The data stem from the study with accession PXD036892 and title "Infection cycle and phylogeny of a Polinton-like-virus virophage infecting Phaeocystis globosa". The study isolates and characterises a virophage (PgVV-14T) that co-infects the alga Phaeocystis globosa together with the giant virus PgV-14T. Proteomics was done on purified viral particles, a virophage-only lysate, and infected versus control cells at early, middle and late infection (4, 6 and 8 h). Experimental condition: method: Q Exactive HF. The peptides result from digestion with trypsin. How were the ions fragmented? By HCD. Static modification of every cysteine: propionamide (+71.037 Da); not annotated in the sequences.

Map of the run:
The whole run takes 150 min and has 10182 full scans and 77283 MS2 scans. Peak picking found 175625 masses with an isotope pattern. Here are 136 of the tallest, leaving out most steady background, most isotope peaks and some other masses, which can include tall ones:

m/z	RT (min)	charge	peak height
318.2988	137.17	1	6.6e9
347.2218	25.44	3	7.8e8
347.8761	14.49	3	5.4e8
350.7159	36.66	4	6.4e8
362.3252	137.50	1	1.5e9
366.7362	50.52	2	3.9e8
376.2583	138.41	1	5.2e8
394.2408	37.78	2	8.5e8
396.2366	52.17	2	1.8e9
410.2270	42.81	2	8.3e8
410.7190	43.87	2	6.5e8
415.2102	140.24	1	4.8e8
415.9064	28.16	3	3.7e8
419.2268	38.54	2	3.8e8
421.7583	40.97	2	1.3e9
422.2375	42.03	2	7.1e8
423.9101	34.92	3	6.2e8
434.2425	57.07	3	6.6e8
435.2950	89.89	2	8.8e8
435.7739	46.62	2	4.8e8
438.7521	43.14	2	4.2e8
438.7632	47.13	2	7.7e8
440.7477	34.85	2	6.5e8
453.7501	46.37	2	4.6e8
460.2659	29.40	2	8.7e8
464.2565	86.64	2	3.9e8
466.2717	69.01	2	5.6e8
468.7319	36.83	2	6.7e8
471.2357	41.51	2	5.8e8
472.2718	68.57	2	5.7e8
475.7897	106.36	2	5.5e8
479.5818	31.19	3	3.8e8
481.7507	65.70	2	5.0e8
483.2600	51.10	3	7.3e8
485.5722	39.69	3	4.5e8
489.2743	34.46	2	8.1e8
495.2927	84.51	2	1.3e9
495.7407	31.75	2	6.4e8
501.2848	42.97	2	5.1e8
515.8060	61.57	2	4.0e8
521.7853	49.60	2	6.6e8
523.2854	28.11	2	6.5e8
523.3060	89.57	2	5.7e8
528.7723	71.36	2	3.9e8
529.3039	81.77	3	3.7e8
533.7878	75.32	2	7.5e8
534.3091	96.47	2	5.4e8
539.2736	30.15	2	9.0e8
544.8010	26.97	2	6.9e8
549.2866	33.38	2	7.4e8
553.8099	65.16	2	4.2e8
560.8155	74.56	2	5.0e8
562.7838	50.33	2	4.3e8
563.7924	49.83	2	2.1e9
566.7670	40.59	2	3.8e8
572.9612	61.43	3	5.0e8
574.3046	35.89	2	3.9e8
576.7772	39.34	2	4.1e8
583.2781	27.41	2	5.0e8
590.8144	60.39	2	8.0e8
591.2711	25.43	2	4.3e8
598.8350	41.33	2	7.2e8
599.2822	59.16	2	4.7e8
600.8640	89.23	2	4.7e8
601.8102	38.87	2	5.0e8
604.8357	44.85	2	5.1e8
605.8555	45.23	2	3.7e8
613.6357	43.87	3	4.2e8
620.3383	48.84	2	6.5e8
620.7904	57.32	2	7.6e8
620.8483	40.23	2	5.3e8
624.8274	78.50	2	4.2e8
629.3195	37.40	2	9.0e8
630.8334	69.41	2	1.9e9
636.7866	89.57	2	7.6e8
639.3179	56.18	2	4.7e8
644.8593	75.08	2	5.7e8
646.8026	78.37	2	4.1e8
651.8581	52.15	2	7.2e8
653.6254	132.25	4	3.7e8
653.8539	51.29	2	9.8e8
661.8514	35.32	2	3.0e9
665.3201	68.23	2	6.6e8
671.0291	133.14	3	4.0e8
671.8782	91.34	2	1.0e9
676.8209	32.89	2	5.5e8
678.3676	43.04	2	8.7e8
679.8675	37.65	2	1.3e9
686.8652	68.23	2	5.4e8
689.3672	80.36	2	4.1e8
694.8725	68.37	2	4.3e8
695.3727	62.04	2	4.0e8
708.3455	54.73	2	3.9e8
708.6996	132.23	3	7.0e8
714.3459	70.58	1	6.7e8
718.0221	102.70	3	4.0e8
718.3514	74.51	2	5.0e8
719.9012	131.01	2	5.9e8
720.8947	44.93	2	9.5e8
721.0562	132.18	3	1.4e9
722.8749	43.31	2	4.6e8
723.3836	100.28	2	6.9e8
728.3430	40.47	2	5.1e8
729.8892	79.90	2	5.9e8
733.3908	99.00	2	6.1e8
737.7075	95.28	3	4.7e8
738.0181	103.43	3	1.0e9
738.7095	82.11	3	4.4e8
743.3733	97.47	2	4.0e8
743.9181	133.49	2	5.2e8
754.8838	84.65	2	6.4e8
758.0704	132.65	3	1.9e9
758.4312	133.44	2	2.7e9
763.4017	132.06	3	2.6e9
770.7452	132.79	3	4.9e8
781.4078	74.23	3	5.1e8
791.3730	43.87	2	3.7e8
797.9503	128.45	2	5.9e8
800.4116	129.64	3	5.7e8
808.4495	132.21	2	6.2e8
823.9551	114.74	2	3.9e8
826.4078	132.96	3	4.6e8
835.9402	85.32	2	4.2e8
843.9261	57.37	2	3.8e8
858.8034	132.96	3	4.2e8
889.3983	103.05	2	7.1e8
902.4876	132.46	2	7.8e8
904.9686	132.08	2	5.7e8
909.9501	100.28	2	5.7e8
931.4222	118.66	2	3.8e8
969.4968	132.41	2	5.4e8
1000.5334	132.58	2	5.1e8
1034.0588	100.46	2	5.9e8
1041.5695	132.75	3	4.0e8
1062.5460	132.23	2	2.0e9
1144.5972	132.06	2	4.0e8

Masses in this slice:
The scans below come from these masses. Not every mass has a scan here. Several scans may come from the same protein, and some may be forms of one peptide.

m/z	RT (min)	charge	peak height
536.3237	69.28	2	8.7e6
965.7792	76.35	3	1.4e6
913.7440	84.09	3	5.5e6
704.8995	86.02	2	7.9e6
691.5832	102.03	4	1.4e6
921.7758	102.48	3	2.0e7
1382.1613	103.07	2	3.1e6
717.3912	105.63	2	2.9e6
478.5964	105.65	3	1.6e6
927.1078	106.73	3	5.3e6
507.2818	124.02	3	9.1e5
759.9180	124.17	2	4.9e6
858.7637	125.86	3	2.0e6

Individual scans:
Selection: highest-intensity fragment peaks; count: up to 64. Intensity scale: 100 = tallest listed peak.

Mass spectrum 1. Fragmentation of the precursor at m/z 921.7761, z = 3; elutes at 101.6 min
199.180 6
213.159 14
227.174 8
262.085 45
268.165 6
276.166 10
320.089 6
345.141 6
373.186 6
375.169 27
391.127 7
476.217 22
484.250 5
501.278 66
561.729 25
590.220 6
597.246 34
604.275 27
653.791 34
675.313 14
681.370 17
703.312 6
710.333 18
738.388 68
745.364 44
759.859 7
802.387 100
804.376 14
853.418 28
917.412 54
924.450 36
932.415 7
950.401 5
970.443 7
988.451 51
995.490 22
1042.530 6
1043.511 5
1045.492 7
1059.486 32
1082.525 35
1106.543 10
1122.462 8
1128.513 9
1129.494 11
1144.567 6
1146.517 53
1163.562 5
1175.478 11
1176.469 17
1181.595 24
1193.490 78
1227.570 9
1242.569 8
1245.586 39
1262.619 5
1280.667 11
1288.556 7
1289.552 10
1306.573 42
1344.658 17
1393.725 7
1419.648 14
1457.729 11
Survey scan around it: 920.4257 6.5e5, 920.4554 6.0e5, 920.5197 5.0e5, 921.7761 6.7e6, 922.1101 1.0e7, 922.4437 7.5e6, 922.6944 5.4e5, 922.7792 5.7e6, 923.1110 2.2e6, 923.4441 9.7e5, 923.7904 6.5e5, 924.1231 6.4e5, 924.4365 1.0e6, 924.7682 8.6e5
Hits: {"NM[+15.9949]ITGAAQMDGGILVVSATDGPM[+15.9949]PQTR": "90%"}
What each peak is: b2 (262.09); y2 (276.17); internal-ATDG (345.14); y6^2 (373.19); b3 (375.17); b4 (476.22); y4-17 (484.25); y4 (501.28); b6 (604.28); b7 (675.31); y6-64 (681.37); y7-64 (738.39); y6 (745.36); y7 (802.39); y8-64 (853.42); y8 (917.41)

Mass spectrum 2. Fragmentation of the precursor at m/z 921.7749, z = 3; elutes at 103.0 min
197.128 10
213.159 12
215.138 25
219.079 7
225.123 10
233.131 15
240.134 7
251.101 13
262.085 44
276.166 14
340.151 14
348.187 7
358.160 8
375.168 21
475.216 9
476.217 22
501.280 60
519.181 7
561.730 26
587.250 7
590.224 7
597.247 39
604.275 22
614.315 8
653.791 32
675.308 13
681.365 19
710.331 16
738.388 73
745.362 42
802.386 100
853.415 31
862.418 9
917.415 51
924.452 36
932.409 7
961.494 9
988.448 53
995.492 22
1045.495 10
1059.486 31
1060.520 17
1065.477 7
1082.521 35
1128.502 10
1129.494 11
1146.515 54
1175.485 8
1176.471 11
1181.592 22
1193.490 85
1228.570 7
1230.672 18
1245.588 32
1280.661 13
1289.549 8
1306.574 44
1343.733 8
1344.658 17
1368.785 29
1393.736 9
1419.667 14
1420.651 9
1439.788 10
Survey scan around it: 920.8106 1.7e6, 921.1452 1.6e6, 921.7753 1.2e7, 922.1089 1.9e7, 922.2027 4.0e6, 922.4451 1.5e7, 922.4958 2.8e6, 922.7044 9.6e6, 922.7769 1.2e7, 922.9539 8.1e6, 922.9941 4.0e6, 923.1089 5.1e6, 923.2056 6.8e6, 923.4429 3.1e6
The same precursor as scan 1. Shared peaks include scan 1's b4, b6, b7, y2, y4, y6, y7 and y8.
Hits: {"NM[+15.9949]ITGAAQMDGGILVVSATDGPM[+15.9949]PQTR": "85%", "none of these": "15%"}
What each peak is: b2 (262.09); y2 (276.17); b3 (375.17); b4 (476.22); y4 (501.28); b6-17 (587.25); b6 (604.28); b7 (675.31); y6-64 (681.37); y7-64 (738.39); y6 (745.36); y7 (802.39); y8-64 (853.42); y8 (917.42)

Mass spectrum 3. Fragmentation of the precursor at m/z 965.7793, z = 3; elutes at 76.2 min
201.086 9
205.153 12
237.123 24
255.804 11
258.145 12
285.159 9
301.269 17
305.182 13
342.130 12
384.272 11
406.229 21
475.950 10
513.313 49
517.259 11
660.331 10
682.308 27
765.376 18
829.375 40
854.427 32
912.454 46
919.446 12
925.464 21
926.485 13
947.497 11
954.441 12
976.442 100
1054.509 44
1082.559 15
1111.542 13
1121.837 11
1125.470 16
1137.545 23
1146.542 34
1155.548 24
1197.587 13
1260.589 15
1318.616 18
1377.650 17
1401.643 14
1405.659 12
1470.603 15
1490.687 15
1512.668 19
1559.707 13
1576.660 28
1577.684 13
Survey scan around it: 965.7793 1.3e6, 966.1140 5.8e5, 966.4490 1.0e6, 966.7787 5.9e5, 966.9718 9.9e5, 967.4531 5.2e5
Hits: {"RKVEPEDAETYSNDNGIFFM[+15.9949]ETSAK picked at isotope +1": "98%"}
What each peak is: internal-AE (201.09); y3 (305.18); internal-PED (342.13); b3 (384.27); y4 (406.23); b4 (513.31); y5-18 (517.26); y6 (682.31); y7-64 (765.38); y7 (829.38); b7 (854.43); b8 (925.46); y8 (976.44); b9 (1054.51); b10-18 (1137.55); y10 (1146.54); b10 (1155.55); y11 (1260.59); b11 (1318.62); b12 (1405.66)

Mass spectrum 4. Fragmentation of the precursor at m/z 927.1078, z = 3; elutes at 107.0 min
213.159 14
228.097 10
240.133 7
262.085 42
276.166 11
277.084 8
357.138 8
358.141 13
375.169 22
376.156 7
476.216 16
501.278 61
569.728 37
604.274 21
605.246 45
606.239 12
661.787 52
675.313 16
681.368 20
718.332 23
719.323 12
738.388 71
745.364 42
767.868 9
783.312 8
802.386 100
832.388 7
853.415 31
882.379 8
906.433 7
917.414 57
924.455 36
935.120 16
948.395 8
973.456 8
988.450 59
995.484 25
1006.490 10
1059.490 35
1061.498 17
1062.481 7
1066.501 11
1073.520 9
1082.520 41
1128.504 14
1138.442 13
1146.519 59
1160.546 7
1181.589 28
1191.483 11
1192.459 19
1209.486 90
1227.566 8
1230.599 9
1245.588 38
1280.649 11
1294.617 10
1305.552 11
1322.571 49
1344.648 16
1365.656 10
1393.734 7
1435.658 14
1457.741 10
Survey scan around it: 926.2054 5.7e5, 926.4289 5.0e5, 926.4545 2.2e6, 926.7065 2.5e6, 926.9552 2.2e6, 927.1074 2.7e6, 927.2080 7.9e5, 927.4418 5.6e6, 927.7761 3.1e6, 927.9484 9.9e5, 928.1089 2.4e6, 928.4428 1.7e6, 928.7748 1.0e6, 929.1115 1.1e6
Hits: {"NM[+15.9949]ITGAAQM[+31.9898]DGGILVVSATDGPMPQTR": "35%", "none of these": "65%"}
What each peak is: b2 (262.09); y2 (276.17); b3-17 (358.14); b3 (375.17); b4 (476.22); y4 (501.28); b6 (604.27); b7 (675.31); y24^3 (802.39); b9-18 (948.40); b11 (1138.44); y11 (1160.55)

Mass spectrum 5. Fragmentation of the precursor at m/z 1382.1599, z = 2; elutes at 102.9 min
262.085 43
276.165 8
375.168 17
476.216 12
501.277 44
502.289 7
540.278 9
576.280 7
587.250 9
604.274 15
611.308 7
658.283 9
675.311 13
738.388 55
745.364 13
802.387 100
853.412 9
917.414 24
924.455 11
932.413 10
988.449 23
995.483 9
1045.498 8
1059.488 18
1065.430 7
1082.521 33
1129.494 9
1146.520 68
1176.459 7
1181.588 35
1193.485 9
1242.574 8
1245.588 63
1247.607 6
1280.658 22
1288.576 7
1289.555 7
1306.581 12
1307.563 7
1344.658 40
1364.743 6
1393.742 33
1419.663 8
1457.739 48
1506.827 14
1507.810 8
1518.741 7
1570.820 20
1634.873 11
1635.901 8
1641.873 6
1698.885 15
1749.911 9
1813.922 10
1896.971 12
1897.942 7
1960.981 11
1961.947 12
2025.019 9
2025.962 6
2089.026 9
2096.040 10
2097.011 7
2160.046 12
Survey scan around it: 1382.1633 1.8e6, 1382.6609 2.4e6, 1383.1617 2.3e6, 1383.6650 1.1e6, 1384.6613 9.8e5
The same neutral mass as scan 1, at another charge. Shared peaks include that scan's b4, b6, b7, y2, y4, y6, y7 and y8.
Hits: {"NM[+15.9949]ITGAAQMDGGILVVSATDGPM[+15.9949]PQTR": "75%", "NM[+15.9949]ITGAAQM[+15.9949]DGGILVVSATDGPMPQTR": "15%"}
Too few site-determining ions to place the modification firmly.
What each peak is (top candidate): b2 (262.09); y2 (276.17); b3 (375.17); b4 (476.22); y4 (501.28); b6-64 (540.28); a6 (576.28); b6-17 (587.25); b6 (604.27); b7-17 (658.28); b7 (675.31); y7-64 (738.39); y6 (745.36); y7 (802.39); y8-64 (853.41); y8 (917.41); b20-64 (1897.94); b20 (1961.95); y20 (2089.03); y21-64 (2096.04); y21 (2160.05)

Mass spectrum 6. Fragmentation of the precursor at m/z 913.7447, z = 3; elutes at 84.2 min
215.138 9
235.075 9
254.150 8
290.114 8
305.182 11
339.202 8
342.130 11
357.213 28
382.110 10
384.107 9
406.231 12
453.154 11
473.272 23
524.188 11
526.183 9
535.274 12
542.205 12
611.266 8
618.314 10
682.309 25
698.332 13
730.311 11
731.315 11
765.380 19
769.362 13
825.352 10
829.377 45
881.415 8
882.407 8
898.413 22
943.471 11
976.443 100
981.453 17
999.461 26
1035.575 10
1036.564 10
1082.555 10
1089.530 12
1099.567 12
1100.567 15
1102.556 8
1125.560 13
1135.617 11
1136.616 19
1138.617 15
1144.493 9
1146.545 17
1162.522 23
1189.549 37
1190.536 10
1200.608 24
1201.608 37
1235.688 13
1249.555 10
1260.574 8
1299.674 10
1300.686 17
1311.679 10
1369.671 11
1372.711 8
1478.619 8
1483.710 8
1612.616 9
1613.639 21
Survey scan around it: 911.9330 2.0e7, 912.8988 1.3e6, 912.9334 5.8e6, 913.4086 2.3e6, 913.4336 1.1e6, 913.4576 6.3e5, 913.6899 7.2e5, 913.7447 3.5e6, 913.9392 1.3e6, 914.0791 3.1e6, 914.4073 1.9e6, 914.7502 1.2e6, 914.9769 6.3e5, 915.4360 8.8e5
Hits: {"KVEPEDAETYSNDNGIFFM[+15.9949]ETSAK picked at isotope +1": "99%"}
What each peak is: y3 (305.18); b3-18 (339.20); internal-PED (342.13); b3 (357.21); y4 (406.23); y5 (535.27); internal-PEDAE (542.21); y6 (682.31); b6 (698.33); b13-17^2 (731.32); y7-64 (765.38); b7 (769.36); b15^2 (825.35); y7 (829.38); b8 (898.41); y8 (976.44); b9-18 (981.45); b9 (999.46); y10-64 (1082.56); y9 (1089.53); b10-18 (1144.49); y10 (1146.55); b10 (1162.52); b11 (1249.56); y11 (1260.57); b13 (1478.62)

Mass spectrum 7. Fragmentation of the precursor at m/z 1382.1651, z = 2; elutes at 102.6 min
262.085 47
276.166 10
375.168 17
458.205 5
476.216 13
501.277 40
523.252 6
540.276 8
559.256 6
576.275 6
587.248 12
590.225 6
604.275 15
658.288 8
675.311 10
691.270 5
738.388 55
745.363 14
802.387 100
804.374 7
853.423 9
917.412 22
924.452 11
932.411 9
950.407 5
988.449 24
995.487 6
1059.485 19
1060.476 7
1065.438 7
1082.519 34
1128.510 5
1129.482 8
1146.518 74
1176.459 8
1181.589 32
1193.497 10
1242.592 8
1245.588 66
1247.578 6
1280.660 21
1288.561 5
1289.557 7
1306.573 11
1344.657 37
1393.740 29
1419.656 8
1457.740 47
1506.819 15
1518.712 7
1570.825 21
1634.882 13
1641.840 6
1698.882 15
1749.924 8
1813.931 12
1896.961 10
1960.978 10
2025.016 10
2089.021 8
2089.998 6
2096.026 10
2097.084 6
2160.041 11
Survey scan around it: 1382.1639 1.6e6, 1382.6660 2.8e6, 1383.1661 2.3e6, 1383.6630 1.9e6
The same neutral mass as scan 1, in a different charge state. Recurring here: scan 1's b4, b6, b7, y2, y4, y6, y7 and y8.
Hits: {"NM[+15.9949]ITGAAQMDGGILVVSATDGPM[+15.9949]PQTR": "65%", "NM[+15.9949]ITGAAQM[+15.9949]DGGILVVSATDGPMPQTR": "25%"}
Too few site-determining ions to place the modification firmly.
What each peak is (top candidate): b2 (262.09); y2 (276.17); b3 (375.17); b4-18 (458.21); b4 (476.22); y4 (501.28); b6-64 (540.28); b6-17 (587.25); b6 (604.28); b7-17 (658.29); b7 (675.31); y7-64 (738.39); y6 (745.36); y7 (802.39); y8 (917.41); y21-64 (2096.03); y21 (2160.04)

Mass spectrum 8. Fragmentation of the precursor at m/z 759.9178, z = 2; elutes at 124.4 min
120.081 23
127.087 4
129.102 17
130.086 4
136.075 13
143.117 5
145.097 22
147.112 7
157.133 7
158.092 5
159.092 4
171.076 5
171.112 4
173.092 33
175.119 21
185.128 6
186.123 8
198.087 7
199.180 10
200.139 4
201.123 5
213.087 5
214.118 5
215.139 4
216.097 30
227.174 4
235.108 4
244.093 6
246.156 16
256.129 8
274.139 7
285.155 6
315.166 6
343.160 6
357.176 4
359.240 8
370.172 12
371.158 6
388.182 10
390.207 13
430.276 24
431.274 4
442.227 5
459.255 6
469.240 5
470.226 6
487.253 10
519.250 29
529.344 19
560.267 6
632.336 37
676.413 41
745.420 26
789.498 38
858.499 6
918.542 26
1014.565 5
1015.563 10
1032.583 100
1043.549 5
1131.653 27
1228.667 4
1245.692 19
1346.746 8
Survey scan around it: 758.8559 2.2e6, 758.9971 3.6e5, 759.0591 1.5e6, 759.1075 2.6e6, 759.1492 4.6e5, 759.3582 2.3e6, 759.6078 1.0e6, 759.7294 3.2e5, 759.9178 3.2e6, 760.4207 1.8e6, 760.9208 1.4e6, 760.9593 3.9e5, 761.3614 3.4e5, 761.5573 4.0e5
Hits: {"TATNVNELFVAIAR": "99%"}
What each peak is: F immonium (120.08); internal-VA-28 (143.12); a2 (145.10); internal-AI-28 (157.13); y1-17 (158.09); internal-VA (171.11); b2 (173.09); y1 (175.12); internal-AI (185.13); internal-NV-28 (186.12); internal-TN-18 (198.09); internal-NV (214.12); internal-TN (216.10); internal-NE (244.09); y2 (246.16); b3-18 (256.13); b3 (274.14); internal-TNV (315.17); internal-VNE (343.16); internal-NEL (357.18); y3 (359.24); b4-18 (370.17); b4-17 (371.16); b4 (388.18); y4 (430.28); a5 (459.26); b5-18 (469.24); b5-17 (470.23); b5 (487.25); y5 (529.34); y6 (676.41); y7 (789.50); y8 (918.54); y9-18 (1014.57); y9-17 (1015.56); y9 (1032.58); y10 (1131.65); y11-17 (1228.67); y11 (1245.69); y12 (1346.75)

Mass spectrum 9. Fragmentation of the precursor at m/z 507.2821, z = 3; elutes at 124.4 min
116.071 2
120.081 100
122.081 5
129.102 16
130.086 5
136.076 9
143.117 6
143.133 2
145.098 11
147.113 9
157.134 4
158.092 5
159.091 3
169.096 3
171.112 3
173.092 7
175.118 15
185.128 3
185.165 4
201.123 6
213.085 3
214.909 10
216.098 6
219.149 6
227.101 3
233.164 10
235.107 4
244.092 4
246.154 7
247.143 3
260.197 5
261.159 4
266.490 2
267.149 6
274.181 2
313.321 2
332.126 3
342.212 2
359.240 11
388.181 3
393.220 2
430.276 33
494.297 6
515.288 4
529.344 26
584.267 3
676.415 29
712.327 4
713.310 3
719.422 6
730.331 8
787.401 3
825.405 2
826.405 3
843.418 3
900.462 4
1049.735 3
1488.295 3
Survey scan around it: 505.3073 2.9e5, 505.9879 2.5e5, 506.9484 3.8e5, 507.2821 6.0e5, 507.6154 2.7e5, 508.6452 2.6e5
Hits: {"TATNVNELFVAIAR picked at isotope +1": "99%"}
What each peak is: F immonium (120.08); internal-VA-28 (143.12); a2 (145.10); internal-AI-28 (157.13); y1-17 (158.09); internal-VA (171.11); b2 (173.09); y1 (175.12); internal-AI (185.13); internal-TN (216.10); internal-FV-28 (219.15); internal-LF-28 (233.16); internal-NE (244.09); y2 (246.15); internal-FV (247.14); internal-LF (261.16); y3-17 (342.21); y3 (359.24); b4 (388.18); y4 (430.28); y5 (529.34); b6-17 (584.27); y6 (676.42); b7-18 (712.33); b7-17 (713.31); b7 (730.33); b8-18 (825.41); b8-18 isotope (826.41); b8 (843.42)

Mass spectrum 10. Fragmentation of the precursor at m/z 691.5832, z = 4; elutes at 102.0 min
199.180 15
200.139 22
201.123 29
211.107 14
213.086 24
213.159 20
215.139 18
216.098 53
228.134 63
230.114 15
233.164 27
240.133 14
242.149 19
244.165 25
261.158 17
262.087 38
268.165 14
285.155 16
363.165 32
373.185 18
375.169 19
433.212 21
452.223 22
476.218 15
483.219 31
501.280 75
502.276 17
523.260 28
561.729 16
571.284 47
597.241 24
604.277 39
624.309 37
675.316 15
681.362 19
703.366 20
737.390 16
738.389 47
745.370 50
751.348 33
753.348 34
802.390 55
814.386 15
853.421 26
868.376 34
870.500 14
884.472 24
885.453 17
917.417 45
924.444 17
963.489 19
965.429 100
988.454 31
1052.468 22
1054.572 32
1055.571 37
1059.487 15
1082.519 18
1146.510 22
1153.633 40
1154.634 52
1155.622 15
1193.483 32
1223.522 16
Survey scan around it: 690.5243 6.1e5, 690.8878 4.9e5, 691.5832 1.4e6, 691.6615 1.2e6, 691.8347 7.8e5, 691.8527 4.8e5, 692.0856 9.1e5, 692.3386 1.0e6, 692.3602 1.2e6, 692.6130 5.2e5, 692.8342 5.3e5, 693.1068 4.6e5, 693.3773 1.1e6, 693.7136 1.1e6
The same neutral mass as scan 2, in a different charge state. Shared peaks include that scan's b3, b4, b6, b7, y4, y6, y7 and y8.
Hits: {"NM[+15.9949]ITGAAQMDGGILVVSATDGPM[+15.9949]PQTR": "90%"}
What each peak is: internal-GGI (228.13); internal-TGA (230.11); b2 (262.09); y6^2 (373.19); b3 (375.17); b4 (476.22); y4 (501.28); b6 (604.28); b7 (675.32); y7-64 (738.39); y6 (745.37); y7 (802.39); y8-64 (853.42); y8 (917.42)

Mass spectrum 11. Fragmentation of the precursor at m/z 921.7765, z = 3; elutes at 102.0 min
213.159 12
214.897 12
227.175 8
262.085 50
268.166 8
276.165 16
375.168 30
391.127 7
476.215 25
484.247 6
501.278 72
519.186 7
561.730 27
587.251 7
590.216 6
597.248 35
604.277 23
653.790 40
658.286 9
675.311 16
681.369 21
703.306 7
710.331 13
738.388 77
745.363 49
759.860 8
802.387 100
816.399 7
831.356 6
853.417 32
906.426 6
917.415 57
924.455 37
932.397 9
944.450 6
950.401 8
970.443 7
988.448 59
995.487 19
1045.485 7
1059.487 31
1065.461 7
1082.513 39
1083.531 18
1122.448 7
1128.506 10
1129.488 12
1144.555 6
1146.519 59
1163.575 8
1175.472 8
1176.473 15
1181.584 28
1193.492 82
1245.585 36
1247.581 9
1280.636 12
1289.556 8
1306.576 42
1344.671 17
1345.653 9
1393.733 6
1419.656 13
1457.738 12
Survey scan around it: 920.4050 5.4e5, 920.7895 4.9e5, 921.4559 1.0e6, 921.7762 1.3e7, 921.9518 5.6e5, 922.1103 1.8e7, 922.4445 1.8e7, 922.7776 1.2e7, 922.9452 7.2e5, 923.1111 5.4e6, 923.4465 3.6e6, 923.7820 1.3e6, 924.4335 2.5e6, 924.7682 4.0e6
Same precursor as scan 1 and at about the same time. The peaks in common include that scan's b4, b6, b7, y2, y4, y6, y7 and y8.
Hits: {"NM[+15.9949]ITGAAQMDGGILVVSATDGPM[+15.9949]PQTR": "90%"}
What each peak is: b2 (262.09); y2 (276.17); b3 (375.17); b4 (476.22); y4-17 (484.25); y4 (501.28); b6-17 (587.25); b6 (604.28); b7-17 (658.29); b7 (675.31); y6-64 (681.37); y7-64 (738.39); y6 (745.36); y7 (802.39); y8-64 (853.42); y8 (917.42); y23^2 (1144.56)

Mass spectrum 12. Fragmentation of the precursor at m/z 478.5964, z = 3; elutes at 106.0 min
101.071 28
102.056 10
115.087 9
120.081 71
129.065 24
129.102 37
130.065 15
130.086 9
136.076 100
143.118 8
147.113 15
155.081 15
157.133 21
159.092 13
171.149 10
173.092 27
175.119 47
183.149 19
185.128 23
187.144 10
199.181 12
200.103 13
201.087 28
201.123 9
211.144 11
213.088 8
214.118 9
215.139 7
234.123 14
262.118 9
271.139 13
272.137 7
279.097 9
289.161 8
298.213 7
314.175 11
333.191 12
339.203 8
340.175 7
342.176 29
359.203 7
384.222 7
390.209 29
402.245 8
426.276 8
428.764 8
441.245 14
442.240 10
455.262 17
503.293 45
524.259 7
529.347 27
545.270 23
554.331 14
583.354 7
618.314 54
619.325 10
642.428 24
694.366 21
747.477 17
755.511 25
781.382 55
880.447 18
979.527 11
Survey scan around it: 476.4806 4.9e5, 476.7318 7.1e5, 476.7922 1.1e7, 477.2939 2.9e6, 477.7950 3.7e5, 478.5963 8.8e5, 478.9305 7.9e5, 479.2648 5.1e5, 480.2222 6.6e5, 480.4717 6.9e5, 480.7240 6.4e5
Hits: {"GAAAAIVVYDITNR": "99%"}
What each peak is: a2 (101.07); b2 (129.07); Y immonium (136.08); internal-AI-28 (157.13); y1 (175.12); internal-AI (185.13); internal-IT-28 (187.14); b3 (200.10); internal-AAA (214.12); internal-IT (215.14); b4 (271.14); y2-17 (272.14); internal-YD (279.10); y2 (289.16); b5 (342.18); y3 (390.21); b6 (455.26); y4 (503.29); b7 (554.33); y5 (618.31); y6 (781.38); y7 (880.45); y8 (979.53)

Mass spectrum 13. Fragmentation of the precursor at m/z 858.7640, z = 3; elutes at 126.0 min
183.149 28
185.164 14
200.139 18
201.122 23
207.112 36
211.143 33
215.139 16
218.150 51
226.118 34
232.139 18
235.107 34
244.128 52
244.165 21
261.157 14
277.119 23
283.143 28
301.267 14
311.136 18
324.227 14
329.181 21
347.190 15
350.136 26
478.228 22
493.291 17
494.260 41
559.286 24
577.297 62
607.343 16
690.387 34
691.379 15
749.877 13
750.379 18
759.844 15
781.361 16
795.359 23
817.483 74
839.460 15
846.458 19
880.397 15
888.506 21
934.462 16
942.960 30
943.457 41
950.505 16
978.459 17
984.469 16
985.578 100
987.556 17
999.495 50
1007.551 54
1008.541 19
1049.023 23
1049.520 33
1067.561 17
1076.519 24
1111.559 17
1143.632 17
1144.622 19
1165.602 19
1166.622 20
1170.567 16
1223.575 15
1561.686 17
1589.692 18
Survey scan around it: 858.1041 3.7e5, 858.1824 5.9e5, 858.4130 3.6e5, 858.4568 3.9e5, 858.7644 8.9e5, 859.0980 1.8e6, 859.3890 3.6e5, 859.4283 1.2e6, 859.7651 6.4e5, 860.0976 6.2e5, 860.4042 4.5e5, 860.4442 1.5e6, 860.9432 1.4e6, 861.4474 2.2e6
Hits: no reliable match

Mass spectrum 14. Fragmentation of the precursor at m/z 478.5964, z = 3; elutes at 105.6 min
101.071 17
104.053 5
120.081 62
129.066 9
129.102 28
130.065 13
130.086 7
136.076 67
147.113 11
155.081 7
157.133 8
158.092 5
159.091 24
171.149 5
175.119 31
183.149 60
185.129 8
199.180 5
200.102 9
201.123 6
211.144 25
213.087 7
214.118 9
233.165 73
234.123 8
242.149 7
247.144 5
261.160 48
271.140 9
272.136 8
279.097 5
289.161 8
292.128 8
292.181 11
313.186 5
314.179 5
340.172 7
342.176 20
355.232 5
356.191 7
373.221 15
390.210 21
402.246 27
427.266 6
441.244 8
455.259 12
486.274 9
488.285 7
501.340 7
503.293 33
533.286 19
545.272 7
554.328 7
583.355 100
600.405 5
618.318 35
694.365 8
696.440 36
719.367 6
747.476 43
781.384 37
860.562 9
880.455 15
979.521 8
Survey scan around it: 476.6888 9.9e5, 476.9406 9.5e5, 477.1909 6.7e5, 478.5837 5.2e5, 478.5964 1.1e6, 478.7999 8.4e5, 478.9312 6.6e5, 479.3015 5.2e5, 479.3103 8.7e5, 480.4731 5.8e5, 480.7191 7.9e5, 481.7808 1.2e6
Same precursor as scan 12 and at about the same time. The peaks in common include scan 12's y1, y2, y3, y4, y5, y6, y7 and y8.
Hits: {"GAAAAIVVYDITNR": "99%"}
What each peak is: a2 (101.07); b2 (129.07); Y immonium (136.08); y1-17 (158.09); y1 (175.12); b3 (200.10); internal-AAA (214.12); b4 (271.14); y2-17 (272.14); y2 (289.16); a5 (314.18); b5 (342.18); internal-AAIV (355.23); y3 (390.21); a6 (427.27); b6 (455.26); y4 (503.29); b7 (554.33); y5 (618.32); y6 (781.38); y7 (880.46); y8 (979.52)

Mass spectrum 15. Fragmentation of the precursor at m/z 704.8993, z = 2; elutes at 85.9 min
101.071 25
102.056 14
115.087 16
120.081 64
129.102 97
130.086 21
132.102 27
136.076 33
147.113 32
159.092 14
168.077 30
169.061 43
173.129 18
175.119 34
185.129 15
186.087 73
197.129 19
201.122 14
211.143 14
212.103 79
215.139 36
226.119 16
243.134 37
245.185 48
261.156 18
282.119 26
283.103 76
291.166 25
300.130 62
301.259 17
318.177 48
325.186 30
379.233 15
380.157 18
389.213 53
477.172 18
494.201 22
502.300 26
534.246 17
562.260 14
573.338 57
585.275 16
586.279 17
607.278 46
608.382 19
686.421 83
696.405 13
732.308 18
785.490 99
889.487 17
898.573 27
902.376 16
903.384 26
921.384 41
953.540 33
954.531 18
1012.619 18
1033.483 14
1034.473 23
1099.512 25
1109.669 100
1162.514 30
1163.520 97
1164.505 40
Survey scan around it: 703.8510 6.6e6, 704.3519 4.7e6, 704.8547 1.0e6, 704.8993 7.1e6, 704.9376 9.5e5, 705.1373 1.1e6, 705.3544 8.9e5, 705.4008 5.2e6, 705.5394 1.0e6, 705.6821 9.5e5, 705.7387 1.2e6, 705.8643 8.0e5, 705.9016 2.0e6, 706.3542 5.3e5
Hits: {"QGNPNIVIALAGNK": "99%"}
What each peak is: a1 (101.07); y1-18 (129.10); y1-17 (130.09); y1 (147.11); b2-18 (168.08); b2-17 (169.06); internal-IA (185.13); b2 (186.09); internal-NP (212.10); y2 (261.16); b3-18 (282.12); b3-17 (283.10); b3 (300.13); y3 (318.18); internal-PNI (325.19); b4-17 (380.16); y4 (389.21); b5-17 (494.20); y5 (502.30); y6 (573.34); b6-17 (607.28); y7 (686.42); y8 (785.49); b9-18 (889.49); y9 (898.57); y10 (1012.62); y11 (1109.67)

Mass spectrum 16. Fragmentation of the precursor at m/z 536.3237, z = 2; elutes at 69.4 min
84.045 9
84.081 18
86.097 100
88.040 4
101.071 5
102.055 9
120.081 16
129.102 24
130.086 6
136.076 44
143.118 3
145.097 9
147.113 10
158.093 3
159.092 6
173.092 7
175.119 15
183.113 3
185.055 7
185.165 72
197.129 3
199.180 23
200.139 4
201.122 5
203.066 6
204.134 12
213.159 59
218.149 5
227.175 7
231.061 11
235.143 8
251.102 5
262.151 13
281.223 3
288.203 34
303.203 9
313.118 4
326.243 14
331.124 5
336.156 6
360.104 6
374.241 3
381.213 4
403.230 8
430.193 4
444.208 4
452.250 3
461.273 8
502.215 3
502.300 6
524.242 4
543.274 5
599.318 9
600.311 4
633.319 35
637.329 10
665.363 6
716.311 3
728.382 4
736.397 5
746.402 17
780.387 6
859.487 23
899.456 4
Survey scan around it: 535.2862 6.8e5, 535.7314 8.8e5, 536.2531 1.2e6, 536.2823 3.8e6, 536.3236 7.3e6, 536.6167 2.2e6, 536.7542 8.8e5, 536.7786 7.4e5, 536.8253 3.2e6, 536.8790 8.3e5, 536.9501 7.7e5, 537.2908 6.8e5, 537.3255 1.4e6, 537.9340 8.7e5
Hits: {"LVLLGDSAVGK": "99%"}
What each peak is: K-17 immonium (84.08); L/I immonium (86.10); D immonium (88.04); y1-18 (129.10); y1-17 (130.09); y1 (147.11); internal-DS-18 (185.06); a2 (185.17); internal-LL-28 (199.18); internal-DS (203.07); y2 (204.13); b2 (213.16); internal-LL (227.18); y3 (303.20); b3 (326.24); internal-GDSA (331.12); y4 (374.24); y5 (461.27); y7 (633.32); y8 (746.40); y9 (859.49)

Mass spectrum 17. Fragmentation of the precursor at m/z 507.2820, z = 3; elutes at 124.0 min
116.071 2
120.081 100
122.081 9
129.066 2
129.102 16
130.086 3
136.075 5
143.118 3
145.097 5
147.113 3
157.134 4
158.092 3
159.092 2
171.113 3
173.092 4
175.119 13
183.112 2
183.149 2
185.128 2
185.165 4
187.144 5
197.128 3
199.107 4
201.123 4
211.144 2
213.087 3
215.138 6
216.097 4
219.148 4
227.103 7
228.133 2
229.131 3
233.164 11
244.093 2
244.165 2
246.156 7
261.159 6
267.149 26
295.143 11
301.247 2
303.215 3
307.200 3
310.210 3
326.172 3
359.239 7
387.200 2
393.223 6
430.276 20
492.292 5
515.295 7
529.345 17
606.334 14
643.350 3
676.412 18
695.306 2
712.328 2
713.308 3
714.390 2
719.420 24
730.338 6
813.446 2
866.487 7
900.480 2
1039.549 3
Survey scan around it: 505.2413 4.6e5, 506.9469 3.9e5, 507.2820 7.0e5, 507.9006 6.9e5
Hits: {"TATNVNELFVAIAR picked at isotope +1": "99%"}
What each peak is: F immonium (120.08); internal-VA-28 (143.12); a2 (145.10); internal-AI-28 (157.13); y1-17 (158.09); internal-VA (171.11); b2 (173.09); y1 (175.12); internal-AI (185.13); internal-TN (216.10); y2-17 (229.13); internal-LF-28 (233.16); internal-NE (244.09); y2 (246.16); internal-LF (261.16); y3 (359.24); y4 (430.28); y5 (529.35); y6 (676.41); b7-18 (712.33); b7-17 (713.31); b7 (730.34)

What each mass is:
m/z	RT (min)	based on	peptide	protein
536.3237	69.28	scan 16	LVLLGDSAVGK	Uncharacterized protein (A0A7S0EQE2)
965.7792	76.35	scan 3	RKVEPEDAETYSNDNGIFFM[+15.9949]ETSAK picked at isotope +1	Uncharacterized protein (A0A7S0EQE2)
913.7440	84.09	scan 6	KVEPEDAETYSNDNGIFFM[+15.9949]ETSAK picked at isotope +1	Uncharacterized protein (A0A7S0EQE2)
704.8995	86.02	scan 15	QGNPNIVIALAGNK	Uncharacterized protein (A0A7S0EQE2)
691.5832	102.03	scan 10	NM[+15.9949]ITGAAQMDGGILVVSATDGPM[+15.9949]PQTR	Tr-type G domain-containing protein (A0A7S1MZA4)
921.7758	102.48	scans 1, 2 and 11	NM[+15.9949]ITGAAQMDGGILVVSATDGPM[+15.9949]PQTR	Tr-type G domain-containing protein (A0A7S1MZA4)
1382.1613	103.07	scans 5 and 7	NM[+15.9949]ITGAAQMDGGILVVSATDGPM[+15.9949]PQTR (site uncertain)	Tr-type G domain-containing protein (A0A7S1MZA4)
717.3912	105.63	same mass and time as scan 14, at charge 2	GAAAAIVVYDITNR	Uncharacterized protein (A0A7S0EQE2)
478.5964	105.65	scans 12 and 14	GAAAAIVVYDITNR	Uncharacterized protein (A0A7S0EQE2)
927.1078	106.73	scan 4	NM[+15.9949]ITGAAQM[+31.9898]DGGILVVSATDGPMPQTR (only a guess)	Tr-type G domain-containing protein (A0A7S1MZA4), if the peptide is right
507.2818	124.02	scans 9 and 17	TATNVNELFVAIAR picked at isotope +1	Uncharacterized protein (A0A7S0EQE2)
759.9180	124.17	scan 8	TATNVNELFVAIAR	Uncharacterized protein (A0A7S0EQE2)
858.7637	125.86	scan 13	no label	-

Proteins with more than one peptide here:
- Scans 3, 6, 8, 9, 12, 14, 15, 16 and 17: 6 peptides of Uncharacterized protein (PANT1444_LOCUS11823, A0A7S0EQE2, Phaeocystis antarctica). These scans cover residues 28-38, 97-110, 126-139 and 146-184 of its 217 residues.